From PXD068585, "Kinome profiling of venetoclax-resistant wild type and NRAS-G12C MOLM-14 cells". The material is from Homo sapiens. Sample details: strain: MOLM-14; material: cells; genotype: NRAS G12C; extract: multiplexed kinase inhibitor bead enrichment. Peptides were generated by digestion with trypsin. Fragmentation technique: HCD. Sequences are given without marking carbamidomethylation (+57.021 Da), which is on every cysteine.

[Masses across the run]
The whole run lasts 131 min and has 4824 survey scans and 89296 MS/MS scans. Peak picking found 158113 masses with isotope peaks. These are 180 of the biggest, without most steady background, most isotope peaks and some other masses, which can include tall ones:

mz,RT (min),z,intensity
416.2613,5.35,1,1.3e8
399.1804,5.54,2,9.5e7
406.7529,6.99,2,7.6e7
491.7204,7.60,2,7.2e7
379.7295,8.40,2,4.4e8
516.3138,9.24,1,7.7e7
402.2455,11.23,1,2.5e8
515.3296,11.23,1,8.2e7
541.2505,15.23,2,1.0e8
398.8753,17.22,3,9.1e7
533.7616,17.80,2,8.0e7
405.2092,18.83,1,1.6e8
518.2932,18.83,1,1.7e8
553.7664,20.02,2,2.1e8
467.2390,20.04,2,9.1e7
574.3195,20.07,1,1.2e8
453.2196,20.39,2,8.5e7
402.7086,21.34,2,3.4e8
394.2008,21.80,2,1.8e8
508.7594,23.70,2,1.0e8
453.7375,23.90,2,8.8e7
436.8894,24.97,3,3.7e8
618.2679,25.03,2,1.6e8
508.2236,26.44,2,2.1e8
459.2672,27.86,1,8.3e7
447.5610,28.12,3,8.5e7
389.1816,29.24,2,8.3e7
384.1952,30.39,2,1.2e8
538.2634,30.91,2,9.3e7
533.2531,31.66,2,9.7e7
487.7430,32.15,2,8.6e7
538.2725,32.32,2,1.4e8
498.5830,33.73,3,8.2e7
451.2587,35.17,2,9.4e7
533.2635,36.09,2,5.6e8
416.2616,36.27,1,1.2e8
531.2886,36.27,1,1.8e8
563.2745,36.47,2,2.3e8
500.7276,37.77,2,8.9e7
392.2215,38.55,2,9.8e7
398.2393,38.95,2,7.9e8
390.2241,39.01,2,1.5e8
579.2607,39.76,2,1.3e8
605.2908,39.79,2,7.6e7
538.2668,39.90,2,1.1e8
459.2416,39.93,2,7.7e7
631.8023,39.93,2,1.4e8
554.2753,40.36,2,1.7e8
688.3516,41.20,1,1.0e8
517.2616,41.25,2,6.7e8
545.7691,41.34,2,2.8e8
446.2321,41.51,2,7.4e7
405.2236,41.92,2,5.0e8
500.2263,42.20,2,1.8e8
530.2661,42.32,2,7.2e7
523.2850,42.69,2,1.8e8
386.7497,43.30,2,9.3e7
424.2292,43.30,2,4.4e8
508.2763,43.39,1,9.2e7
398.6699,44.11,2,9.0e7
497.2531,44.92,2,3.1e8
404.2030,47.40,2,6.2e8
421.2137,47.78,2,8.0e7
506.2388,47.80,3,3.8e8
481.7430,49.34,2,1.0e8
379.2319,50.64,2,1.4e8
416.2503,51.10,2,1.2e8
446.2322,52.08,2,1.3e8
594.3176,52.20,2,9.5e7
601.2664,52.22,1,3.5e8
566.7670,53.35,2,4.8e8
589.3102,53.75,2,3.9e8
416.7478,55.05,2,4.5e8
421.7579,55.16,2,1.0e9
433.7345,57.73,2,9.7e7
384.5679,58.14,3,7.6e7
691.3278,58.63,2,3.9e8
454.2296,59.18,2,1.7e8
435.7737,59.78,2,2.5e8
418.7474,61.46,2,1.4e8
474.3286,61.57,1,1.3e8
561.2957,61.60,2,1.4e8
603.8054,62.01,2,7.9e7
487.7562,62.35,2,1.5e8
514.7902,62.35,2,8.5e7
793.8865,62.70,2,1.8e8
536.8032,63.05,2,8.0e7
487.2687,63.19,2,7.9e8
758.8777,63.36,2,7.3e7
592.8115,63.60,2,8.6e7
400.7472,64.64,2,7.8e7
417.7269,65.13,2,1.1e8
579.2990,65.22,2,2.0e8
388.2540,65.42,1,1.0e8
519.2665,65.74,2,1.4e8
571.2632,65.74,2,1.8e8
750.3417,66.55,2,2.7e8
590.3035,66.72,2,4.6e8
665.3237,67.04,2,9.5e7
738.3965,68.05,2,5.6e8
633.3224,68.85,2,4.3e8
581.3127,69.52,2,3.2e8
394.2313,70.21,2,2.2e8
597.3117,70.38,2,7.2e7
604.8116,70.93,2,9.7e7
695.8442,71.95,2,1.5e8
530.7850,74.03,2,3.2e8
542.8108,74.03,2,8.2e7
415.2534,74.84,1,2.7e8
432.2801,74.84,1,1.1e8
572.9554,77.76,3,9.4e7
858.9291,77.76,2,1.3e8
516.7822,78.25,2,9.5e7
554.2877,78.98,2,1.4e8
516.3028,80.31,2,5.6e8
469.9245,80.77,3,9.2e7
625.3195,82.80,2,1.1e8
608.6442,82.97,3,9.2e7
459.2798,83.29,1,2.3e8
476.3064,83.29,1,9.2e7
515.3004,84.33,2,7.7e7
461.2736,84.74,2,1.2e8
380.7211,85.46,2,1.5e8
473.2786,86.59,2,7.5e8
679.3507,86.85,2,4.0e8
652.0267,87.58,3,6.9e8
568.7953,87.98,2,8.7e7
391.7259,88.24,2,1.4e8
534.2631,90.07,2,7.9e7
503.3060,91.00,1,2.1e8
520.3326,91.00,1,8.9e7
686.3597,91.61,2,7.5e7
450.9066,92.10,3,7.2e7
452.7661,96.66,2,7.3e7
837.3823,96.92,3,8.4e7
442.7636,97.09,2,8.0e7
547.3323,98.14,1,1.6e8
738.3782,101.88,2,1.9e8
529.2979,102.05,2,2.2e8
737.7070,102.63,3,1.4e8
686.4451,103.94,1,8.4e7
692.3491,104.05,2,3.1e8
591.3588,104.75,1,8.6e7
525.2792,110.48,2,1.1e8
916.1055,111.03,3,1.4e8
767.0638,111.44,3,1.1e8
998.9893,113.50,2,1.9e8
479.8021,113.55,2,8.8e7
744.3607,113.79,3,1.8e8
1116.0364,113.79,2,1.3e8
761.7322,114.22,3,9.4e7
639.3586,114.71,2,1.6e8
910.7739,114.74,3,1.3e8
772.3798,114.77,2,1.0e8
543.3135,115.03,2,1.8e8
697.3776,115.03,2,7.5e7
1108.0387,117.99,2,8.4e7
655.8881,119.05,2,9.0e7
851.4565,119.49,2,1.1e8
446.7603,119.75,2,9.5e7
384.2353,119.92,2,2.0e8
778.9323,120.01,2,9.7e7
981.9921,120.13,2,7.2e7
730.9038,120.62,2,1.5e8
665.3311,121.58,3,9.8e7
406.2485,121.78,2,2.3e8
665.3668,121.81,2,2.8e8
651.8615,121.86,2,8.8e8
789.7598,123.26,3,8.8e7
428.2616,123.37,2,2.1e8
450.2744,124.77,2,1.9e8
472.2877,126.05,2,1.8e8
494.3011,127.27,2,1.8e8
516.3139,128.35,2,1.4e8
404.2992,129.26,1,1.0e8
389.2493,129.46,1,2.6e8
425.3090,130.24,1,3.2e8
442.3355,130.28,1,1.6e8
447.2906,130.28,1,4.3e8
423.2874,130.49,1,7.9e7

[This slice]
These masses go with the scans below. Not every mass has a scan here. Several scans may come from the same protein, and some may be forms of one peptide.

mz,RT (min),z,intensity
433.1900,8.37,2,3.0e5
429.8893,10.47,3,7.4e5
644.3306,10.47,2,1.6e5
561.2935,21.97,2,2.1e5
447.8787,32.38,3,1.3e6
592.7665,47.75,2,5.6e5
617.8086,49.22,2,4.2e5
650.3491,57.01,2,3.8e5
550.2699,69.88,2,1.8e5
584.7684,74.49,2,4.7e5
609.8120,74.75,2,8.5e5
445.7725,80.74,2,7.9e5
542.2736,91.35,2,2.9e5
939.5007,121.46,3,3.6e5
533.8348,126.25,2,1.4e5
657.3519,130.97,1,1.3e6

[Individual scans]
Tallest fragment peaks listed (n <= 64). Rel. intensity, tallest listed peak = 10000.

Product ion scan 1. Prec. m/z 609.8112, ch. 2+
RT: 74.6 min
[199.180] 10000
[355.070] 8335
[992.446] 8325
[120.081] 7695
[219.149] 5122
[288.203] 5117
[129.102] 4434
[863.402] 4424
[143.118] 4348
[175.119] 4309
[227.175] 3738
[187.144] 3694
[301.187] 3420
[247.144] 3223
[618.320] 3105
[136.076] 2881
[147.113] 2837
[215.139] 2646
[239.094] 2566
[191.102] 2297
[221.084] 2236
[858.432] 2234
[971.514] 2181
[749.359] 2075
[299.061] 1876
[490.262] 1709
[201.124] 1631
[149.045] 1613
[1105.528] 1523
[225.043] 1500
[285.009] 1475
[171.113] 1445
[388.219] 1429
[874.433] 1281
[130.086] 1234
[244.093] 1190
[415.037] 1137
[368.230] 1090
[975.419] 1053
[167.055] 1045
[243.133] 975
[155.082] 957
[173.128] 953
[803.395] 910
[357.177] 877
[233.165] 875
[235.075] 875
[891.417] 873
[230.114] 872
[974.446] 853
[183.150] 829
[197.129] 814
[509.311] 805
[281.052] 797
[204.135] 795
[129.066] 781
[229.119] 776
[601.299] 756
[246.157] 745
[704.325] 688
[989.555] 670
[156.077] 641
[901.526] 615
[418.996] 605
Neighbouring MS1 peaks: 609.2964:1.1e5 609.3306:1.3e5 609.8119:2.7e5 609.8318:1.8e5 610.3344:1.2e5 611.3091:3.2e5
Fragment assignments: 175.119 y1, 199.180 a2, 227.175 b2, 288.203 y2, 357.177 LEN internal, 490.262 y4, 601.299 b5, 618.320 y5, 749.359 y6, 863.402 y7, 975.419 y8-NH3, 992.446 y8, 1105.528 y9
Putative peptide: LLENMQSDLR
Assignment confidence: 0.99

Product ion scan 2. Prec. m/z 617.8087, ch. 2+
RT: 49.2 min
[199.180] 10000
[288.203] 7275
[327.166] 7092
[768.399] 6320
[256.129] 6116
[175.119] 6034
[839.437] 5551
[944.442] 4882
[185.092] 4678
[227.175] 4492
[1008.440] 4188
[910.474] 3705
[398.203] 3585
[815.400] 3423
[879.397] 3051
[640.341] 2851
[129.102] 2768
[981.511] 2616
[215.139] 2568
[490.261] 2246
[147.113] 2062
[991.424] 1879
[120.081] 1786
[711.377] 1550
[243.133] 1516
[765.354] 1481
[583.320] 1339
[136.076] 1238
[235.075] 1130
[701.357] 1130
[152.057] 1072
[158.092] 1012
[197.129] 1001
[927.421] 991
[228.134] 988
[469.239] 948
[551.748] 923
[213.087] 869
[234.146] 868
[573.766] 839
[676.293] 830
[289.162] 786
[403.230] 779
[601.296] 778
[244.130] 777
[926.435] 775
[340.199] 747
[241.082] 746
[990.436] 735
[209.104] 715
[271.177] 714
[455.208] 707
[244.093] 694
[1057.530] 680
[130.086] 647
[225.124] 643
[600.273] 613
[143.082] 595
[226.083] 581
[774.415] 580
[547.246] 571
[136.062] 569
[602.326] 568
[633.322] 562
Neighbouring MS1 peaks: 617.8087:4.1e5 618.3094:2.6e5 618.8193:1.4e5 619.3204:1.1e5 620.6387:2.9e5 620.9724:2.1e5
Against scan 1, this peptide measures about 16.00 Da heavier. Shared peaks include that scan's b2, y1, y2 and y4. Shifted by that mass: that scan's y6 to 765.354, y7 to 879.397, y8 to 1008.440.
Fragment assignments: 158.092 y1-NH3, 175.119 y1, 199.180 a2, 227.175 b2, 271.177 y2-NH3, 288.203 y2, 403.230 y3, 490.261 y4, 600.273 b5-NH3, 601.296 y5-NH3, 701.357 y6-CH4SO, 765.354 y6, 815.400 y7-CH4SO, 879.397 y7, 944.442 y8-CH4SO, 990.436 y8-H2O, 1008.440 y8, 1057.530 y9-CH4SO
Putative peptide: LLENM(ox)QSDLR
Assignment confidence: 0.99

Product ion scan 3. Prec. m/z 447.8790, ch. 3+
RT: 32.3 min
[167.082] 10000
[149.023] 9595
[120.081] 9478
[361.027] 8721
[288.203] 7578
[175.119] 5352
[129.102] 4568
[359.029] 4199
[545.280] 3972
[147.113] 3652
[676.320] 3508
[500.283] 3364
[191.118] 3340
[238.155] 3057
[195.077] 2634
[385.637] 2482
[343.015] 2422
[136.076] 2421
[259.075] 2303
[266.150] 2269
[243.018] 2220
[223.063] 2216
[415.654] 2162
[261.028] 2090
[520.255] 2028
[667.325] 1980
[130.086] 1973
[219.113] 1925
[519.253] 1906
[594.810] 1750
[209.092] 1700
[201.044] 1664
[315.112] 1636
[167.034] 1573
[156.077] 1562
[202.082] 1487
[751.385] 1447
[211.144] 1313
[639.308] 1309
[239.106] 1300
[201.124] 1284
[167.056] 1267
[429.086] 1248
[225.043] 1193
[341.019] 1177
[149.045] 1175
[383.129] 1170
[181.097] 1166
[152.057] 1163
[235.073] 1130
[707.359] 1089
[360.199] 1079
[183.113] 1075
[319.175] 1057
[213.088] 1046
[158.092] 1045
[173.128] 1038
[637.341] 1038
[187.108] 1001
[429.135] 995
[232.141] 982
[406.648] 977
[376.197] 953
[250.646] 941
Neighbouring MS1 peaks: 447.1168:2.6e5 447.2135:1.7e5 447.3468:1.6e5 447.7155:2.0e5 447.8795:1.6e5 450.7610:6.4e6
Fragment assignments: 158.092 y1-NH3, 175.119 y1, 213.088 b2-CH4SO, 250.646 y4++, 259.075 b2-H2O, 288.203 y2, 319.175 y5++, 376.197 y6++, 500.283 y4, 637.341 y5, 751.385 y6
Putative peptide: EM(ox)SNINHPDIR
Assignment confidence: 0.99

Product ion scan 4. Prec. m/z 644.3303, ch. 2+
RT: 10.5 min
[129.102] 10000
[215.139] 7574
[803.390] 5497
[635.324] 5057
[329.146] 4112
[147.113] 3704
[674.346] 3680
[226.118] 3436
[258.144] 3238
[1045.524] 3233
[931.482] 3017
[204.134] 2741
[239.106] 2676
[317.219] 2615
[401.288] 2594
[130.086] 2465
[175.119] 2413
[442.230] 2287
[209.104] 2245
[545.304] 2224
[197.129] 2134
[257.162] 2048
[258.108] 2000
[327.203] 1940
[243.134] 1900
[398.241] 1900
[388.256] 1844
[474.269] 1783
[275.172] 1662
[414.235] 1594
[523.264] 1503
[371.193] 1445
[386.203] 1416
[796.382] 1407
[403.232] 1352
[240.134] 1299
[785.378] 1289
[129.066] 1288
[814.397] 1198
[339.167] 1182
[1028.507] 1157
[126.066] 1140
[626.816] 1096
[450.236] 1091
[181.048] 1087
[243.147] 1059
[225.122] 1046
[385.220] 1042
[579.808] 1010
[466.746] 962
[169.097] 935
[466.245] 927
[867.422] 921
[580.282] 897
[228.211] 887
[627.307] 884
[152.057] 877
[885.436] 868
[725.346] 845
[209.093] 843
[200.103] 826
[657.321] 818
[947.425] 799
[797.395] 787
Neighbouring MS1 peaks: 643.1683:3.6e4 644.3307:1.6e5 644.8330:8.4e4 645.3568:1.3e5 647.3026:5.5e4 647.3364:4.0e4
Fragment assignments: 129.102 y1-H2O, 130.086 y1-NH3, 147.113 y1, 200.103 AQ internal, 215.139 a2, 225.122 b2-H2O, 243.134 b2, 243.147 NK internal, 257.162 y2-H2O, 258.144 y2-NH3, 275.172 y2, 339.167 b3-H2O, 385.220 y3-H2O, 386.203 y3-NH3, 403.232 y3, 466.245 y8++, 466.746 y8++ M+1, 474.269 y4, 523.264 y9++, 545.304 y5, 579.808 y10++, 635.324 p-H2O++, 657.321 y6-NH3, 674.346 y6, 725.346 b6-H2O, 785.378 y7-H2O, 796.382 b7-H2O, 803.390 y7, 814.397 b7, 867.422 b8-H2O, 885.436 b8, 931.482 y8, 1028.507 y9-NH3, 1045.524 y9
Putative peptide: ELNKEEAAQQK
Assignment confidence: 0.99

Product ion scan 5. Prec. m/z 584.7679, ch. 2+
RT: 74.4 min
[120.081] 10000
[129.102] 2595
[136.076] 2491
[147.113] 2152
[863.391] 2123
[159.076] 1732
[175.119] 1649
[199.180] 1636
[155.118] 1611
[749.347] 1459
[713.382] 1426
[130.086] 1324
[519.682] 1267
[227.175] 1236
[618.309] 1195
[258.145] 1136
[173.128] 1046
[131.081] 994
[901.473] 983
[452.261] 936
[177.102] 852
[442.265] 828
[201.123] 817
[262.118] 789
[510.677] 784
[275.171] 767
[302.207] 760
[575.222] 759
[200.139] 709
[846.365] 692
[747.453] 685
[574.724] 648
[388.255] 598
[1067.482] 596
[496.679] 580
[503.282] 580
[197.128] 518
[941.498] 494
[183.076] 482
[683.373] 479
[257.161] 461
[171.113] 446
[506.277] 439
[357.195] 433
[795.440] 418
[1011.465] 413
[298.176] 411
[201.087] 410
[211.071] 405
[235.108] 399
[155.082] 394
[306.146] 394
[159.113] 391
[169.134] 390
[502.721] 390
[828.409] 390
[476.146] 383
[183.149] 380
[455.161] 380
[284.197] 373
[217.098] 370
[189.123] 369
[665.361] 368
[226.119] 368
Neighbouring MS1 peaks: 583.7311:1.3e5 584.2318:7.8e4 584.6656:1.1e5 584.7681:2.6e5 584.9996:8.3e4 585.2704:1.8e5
Fragment assignments: 120.081 immonium F, 129.102 y1-H2O, 130.086 y1-NH3, 131.081 a2, 147.113 y1, 159.076 b2, 257.161 y2-H2O, 258.145 y2-NH3, 262.118 FN internal, 275.171 y2, 306.146 b3, 388.255 y3, 476.146 NMDD internal, 503.282 y4, 618.309 y5, 749.347 y6, 846.365 y7-NH3, 863.391 y7, 1067.482 y9
Putative peptide: TGFNMDDLQK
Assignment confidence: 0.99

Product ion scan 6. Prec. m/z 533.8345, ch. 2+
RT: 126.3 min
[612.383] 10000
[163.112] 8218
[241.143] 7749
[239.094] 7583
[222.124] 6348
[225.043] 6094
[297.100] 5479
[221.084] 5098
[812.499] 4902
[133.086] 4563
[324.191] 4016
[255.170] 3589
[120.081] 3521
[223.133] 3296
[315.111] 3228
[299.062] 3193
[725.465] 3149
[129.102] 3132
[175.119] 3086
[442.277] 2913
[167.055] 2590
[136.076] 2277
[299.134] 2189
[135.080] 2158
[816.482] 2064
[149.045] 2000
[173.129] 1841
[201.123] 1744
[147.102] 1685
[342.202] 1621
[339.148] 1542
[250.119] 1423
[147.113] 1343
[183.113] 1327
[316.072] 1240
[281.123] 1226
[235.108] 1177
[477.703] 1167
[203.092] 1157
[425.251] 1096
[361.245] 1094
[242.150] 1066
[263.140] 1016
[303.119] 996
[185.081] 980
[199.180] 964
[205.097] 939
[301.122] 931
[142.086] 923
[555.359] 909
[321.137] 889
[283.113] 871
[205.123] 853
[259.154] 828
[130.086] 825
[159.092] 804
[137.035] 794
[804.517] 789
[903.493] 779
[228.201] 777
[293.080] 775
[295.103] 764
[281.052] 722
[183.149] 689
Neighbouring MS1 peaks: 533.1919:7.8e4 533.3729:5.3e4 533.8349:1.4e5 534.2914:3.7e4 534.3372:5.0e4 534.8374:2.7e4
Fragment assignments: 142.086 b1, 175.119 y1, 255.170 b2, 324.191 b3-H2O, 342.202 b3, 425.251 y4-NH3, 442.277 y4, 555.359 y5, 612.383 y6, 725.465 y7, 812.499 y8
Putative peptide: (ac)-VLSIGLPVAR
Assignment confidence: 0.85

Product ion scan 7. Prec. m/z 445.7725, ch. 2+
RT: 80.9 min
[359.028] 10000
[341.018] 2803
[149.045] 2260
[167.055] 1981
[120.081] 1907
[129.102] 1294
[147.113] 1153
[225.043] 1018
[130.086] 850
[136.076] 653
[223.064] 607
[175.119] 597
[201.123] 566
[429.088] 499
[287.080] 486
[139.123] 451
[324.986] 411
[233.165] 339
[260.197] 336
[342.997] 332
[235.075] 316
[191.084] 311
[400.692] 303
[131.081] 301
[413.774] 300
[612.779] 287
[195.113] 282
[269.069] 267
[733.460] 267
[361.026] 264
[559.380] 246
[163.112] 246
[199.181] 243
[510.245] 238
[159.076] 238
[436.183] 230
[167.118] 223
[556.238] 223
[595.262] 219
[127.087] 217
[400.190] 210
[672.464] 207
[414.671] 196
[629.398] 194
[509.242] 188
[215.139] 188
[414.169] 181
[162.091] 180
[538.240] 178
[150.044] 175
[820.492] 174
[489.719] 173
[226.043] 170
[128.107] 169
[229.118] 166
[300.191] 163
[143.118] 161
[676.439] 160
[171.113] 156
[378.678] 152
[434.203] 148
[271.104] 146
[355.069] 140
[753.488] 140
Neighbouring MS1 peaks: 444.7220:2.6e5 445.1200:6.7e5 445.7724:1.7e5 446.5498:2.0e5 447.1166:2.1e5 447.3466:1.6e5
Fragment assignments: 129.102 y1-H2O, 130.086 y1-NH3, 147.113 y1, 191.084 a2, 260.197 y2, 413.774 p-CH4SO++, 559.380 y5, 672.464 y6
Putative peptide: M(ox)ALSVLLK
Assignment confidence: 0.90

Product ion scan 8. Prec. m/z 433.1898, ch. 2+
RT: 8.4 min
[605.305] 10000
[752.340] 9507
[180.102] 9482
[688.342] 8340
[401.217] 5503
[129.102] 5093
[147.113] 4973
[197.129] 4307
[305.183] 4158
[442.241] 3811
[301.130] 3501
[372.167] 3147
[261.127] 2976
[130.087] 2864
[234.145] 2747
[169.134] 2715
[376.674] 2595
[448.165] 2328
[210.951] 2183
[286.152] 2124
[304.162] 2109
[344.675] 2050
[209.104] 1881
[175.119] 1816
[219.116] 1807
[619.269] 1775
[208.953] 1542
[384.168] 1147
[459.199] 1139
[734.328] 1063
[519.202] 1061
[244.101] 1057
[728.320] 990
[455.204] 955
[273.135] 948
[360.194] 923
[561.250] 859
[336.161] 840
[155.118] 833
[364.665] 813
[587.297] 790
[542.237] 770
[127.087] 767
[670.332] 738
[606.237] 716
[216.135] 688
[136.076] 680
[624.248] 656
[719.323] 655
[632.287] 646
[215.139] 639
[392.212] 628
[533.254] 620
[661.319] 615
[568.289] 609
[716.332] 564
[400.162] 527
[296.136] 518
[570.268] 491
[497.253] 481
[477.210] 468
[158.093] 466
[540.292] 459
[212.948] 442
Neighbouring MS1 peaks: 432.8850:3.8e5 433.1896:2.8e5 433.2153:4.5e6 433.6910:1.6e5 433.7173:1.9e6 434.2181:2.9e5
Fragment assignments: 158.093 y1-NH3, 175.119 y1, 219.116 a2, 286.152 y2-H2O, 301.130 y5-H2O++, 304.162 y2, 619.269 y5
Putative peptide: M(ox)VAEDER
Assignment confidence: 0.90
Likely also present: IM(ox)YHASK [z=2] - 147.113 y1, 234.145 y2, 261.127 b2, 305.183 y3, 442.241 y4, 561.250 b4, 605.305 y5, 632.287 b5, 719.323 b6, 752.340 y6

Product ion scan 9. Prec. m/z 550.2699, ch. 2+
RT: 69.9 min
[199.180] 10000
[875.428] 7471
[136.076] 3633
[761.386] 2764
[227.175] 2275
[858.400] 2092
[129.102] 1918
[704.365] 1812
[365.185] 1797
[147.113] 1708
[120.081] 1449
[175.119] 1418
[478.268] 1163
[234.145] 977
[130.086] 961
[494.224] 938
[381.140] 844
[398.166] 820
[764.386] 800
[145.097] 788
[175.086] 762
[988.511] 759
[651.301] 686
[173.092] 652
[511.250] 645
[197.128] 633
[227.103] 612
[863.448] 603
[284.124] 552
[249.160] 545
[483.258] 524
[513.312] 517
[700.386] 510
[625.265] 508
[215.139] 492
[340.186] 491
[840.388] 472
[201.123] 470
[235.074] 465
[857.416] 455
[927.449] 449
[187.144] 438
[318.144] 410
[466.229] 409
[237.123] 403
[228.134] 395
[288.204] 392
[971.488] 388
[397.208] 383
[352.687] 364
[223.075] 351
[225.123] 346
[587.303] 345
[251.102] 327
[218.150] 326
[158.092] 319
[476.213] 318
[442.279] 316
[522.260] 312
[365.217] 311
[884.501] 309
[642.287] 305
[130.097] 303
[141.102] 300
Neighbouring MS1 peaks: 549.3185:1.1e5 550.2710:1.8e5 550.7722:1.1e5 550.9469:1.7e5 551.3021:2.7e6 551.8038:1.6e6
Fragment assignments: 129.102 y1-H2O, 130.086 y1-NH3, 136.076 immonium Y, 145.097 a2, 147.113 y1, 173.092 b2, 318.144 b3-H2O, 522.260 y4, 587.303 y5-CH4SO, 651.301 y5, 700.386 y6-CH4SO, 764.386 y6, 863.448 y7-CH4SO, 927.449 y7
Putative peptide: ATYLEM(ox)LDK
Assignment confidence: 0.99

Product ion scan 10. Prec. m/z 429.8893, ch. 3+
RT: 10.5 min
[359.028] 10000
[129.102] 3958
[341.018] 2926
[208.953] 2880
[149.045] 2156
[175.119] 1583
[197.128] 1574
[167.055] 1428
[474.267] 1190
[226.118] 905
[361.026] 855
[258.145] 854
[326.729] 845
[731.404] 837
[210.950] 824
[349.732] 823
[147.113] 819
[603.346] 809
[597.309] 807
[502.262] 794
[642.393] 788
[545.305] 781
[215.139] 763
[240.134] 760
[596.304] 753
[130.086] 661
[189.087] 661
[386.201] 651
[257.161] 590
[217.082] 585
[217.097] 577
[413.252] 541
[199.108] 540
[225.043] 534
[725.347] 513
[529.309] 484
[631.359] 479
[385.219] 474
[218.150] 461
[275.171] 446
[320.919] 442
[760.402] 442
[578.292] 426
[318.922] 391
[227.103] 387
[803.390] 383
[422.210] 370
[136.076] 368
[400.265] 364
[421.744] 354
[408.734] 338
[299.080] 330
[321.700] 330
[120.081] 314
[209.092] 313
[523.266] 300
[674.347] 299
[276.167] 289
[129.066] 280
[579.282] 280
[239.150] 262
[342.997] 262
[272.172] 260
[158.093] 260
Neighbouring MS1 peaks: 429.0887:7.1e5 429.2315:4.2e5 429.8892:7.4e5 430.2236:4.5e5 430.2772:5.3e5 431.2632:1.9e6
The same neutral mass as scan 4, in a different charge state and at about the same time. Shared peaks include scan 4's y1, y2, y4, y5, y6, y7 and y9++.
Fragment assignments: 129.102 y1-H2O, 130.086 y1-NH3, 147.113 y1, 215.139 a2, 257.161 y2-H2O, 258.145 y2-NH3, 275.171 y2, 385.219 y3-H2O, 386.201 y3-NH3, 474.267 y4, 523.266 y9++, 545.305 y5, 596.304 b5-H2O, 674.347 y6, 725.347 b6-H2O, 803.390 y7
Putative peptide: ELNKEEAAQQK
Assignment confidence: 0.90

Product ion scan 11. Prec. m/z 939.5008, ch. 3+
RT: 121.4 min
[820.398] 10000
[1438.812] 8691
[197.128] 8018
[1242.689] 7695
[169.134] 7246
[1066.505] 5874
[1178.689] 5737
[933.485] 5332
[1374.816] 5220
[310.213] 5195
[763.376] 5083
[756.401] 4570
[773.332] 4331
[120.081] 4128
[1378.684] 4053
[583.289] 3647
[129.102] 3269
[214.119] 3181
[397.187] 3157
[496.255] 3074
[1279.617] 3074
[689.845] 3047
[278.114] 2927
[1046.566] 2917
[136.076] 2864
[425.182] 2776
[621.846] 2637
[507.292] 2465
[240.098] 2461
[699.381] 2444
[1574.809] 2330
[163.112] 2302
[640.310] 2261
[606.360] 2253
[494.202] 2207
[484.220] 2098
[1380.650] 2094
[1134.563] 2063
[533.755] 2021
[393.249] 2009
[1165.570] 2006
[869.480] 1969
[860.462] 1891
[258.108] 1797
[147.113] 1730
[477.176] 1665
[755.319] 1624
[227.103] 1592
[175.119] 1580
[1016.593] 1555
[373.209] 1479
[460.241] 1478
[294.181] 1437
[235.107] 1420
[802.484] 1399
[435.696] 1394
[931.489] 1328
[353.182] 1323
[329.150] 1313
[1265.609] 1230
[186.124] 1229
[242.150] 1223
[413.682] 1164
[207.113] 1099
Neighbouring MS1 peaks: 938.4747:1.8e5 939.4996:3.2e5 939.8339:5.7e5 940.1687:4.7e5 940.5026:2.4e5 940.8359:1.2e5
Fragment assignments: 169.134 PV-CO internal, 175.119 y1, 186.124 VN-CO internal, 197.128 PV internal, 214.119 VN internal, 227.103 PE internal, 294.181 PPV internal, 310.213 PVL internal, 393.249 PPVV internal, 435.696 b8++, 484.220 b9++, 507.292 PPVVN internal, 533.755 b10++, 583.289 b11++, 606.360 PPVVNV internal, 621.846 y12++, 640.310 b12++, 689.845 b13++, 699.381 y7-CH4SO, 755.319 b7-H2O, 756.401 y8-CH4SO, 763.376 y7, 773.332 b7, 820.398 y8, 869.480 y9-CH4SO, 933.485 y9, 1046.566 y10, 1066.505 b10, 1165.570 b11, 1178.689 y12-CH4SO, 1242.689 y12, 1279.617 b12, 1374.816 y14-CH4SO, 1378.684 b13, 1438.812 y14, 1574.809 b15
Putative peptide: DSDKPETPPVVNVPVPVLIGPISGM(ox)SR
Assignment confidence: 0.98

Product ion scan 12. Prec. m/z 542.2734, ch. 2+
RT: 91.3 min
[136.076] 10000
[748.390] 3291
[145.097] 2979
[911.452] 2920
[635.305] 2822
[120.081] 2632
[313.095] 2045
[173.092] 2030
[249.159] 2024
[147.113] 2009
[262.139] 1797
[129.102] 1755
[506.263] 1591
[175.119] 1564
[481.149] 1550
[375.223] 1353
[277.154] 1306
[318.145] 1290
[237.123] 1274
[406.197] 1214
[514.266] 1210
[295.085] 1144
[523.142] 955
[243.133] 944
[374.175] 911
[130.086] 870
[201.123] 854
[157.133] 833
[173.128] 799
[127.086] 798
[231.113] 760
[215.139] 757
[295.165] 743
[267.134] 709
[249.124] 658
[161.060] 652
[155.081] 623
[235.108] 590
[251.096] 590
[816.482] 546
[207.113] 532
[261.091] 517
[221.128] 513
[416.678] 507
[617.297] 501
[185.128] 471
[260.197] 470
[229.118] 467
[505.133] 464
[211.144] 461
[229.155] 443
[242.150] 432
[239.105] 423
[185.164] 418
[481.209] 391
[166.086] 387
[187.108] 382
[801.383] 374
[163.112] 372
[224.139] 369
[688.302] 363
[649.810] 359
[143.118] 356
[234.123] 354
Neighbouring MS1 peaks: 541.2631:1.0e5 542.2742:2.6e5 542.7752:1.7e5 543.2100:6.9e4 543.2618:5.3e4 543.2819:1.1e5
Against scan 9, this peptide measures about 15.99 Da lighter. Recurring here: that scan's b2 and y1. Shifted by that mass: that scan's y4 to 506.263, y5 to 635.305, y6 to 748.390, y7 to 911.452.
Fragment assignments: 129.102 y1-H2O, 130.086 y1-NH3, 136.076 immonium Y, 145.097 a2, 147.113 y1, 155.081 b2-H2O, 173.092 b2, 201.123 LD-CO internal, 215.139 LE-CO internal, 229.118 LD internal, 243.133 LE internal, 249.159 YL-CO internal, 261.091 EM internal, 262.139 y2, 277.154 YL internal, 318.145 b3-H2O, 374.175 LEM internal, 375.223 y3, 406.197 YLE internal, 506.263 y4, 617.297 y5-H2O, 635.305 y5, 748.390 y6, 911.452 y7
Putative peptide: ATYLEMLDK
Assignment confidence: 0.99

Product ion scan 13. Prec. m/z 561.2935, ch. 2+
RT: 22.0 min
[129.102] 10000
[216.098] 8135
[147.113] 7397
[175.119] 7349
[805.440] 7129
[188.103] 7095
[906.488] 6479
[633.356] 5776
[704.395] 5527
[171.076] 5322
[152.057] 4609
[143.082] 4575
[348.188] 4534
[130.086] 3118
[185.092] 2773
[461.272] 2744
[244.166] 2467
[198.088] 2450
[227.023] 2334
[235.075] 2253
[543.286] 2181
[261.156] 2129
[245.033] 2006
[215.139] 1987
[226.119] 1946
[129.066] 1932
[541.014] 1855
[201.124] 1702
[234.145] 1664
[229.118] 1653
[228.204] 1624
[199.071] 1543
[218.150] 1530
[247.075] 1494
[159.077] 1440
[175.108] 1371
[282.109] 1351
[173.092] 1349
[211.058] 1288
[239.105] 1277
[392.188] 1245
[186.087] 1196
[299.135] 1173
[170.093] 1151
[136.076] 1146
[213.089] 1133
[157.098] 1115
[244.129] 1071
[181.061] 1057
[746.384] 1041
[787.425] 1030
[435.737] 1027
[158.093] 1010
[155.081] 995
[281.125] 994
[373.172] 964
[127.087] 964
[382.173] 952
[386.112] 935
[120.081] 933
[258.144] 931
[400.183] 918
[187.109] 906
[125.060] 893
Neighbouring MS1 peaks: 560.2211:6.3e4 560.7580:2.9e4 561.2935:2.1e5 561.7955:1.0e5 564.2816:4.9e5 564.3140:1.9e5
Fragment assignments: 129.102 y1-H2O, 130.086 y1-NH3, 143.082 AA internal, 147.113 y1, 155.081 TA-H2O internal, 173.092 TA internal, 188.103 a2, 198.088 b2-H2O, 199.071 b2-NH3, 201.124 LS internal, 215.139 TL internal, 216.098 b2, 244.129 y2-NH3, 261.156 y2, 299.135 b3-H2O, 348.188 y3, 400.183 b4-H2O, 461.272 y4, 633.356 y6, 704.395 y7, 787.425 y8-H2O, 805.440 y8, 906.488 y9
Putative peptide: NTTTAATLSNK
Assignment confidence: 0.99

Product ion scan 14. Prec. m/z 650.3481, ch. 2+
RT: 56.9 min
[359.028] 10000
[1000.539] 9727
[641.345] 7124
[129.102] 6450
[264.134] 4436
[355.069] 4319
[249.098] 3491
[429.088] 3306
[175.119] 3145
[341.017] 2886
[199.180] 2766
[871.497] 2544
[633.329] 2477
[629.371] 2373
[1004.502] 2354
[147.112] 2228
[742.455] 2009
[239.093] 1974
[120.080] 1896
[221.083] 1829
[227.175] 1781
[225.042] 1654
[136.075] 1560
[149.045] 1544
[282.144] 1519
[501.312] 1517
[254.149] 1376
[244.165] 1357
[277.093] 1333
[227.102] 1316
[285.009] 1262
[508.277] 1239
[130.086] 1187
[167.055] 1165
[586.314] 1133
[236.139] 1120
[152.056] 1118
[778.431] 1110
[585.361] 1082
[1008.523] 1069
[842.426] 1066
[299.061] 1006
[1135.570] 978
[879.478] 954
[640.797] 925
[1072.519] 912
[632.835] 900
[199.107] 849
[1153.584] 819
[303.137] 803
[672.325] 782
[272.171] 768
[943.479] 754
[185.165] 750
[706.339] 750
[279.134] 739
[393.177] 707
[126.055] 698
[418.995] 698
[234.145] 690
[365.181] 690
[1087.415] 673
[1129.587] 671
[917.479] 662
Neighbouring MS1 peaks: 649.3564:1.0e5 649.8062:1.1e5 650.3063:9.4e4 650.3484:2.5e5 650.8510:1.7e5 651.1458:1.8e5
Fragment assignments: 175.119 y1, 199.180 a2, 227.175 b2, 672.325 y5, 778.431 y7-CH4SO, 842.426 y7, 879.478 y8-CH4SO, 943.479 y8, 1008.523 y9-CH4SO, 1072.519 y9
Putative peptide: LLETGLVNM(ox)HR picked at isotope +1
Assignment confidence: 0.60

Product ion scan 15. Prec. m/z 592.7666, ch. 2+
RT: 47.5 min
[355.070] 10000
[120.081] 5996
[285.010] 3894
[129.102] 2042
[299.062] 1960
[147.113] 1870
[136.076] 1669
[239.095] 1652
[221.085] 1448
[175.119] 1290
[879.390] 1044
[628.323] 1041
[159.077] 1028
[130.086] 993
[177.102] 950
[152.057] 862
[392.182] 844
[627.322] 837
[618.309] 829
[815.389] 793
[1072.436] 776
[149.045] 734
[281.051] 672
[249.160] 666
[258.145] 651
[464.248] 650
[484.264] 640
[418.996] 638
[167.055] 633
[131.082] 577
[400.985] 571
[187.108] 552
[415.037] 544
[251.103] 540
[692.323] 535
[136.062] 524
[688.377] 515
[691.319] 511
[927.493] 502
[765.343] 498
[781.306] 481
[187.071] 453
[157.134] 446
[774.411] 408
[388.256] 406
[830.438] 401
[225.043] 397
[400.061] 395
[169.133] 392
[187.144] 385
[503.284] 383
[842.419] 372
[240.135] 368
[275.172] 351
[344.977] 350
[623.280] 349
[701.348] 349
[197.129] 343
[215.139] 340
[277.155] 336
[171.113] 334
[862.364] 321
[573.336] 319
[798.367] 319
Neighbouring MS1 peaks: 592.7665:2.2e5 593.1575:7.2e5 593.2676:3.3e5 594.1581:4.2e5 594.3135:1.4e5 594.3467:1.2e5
Against scan 5, this peptide measures about 16.00 Da heavier. The peaks in common include that scan's b2, y1, y2, y3, y4 and y5. Moved by the same mass: scan 5's y6 to 765.343, y7 to 879.390.
Fragment assignments: 120.081 immonium F, 129.102 y1-H2O, 130.086 y1-NH3, 131.082 a2, 147.113 y1, 159.077 b2, 258.145 y2-NH3, 275.172 y2, 388.256 y3, 503.284 y4, 618.309 y5, 701.348 y6-CH4SO, 765.343 y6, 815.389 y7-CH4SO, 862.364 y7-NH3, 879.390 y7
Putative peptide: TGFNM(ox)DDLQK
Assignment confidence: 0.99

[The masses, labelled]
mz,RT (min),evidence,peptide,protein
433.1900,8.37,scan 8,M(ox)VAEDER,MON2
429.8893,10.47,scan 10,ELNKEEAAQQK,MON2
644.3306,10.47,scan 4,ELNKEEAAQQK,MON2
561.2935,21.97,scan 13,NTTTAATLSNK,MON2
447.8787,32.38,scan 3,EM(ox)SNINHPDIR,MON2
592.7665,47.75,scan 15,TGFNM(ox)DDLQK,MON2
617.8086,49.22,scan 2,LLENM(ox)QSDLR,MON2
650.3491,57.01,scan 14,LLETGLVNM(ox)HR picked at isotope +1 (uncertain),"MON2, if the peptide is right"
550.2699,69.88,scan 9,ATYLEM(ox)LDK,MON2
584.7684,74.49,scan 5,TGFNMDDLQK,MON2
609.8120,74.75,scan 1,LLENMQSDLR,MON2
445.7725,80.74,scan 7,M(ox)ALSVLLK,MON2
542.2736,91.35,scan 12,ATYLEMLDK,MON2
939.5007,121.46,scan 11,DSDKPETPPVVNVPVPVLIGPISGM(ox)SR,MON2
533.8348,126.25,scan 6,(ac)-VLSIGLPVAR,MON2
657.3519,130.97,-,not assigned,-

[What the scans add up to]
- Scans 1, 2, 3, 4, 5, 6, 7, 8, 9, 10, 11, 12, 13 and 15: 10 peptides of Protein MON2 homolog (MON2, Q7Z3U7). These scans cover residues 13-22, 180-186, 465-473, 623-633, 871-881, 989-999, 1181-1207, 1289-1298, 1469-1478 and 1606-1613 of its 1717 residues. Scan 14 may belong here too.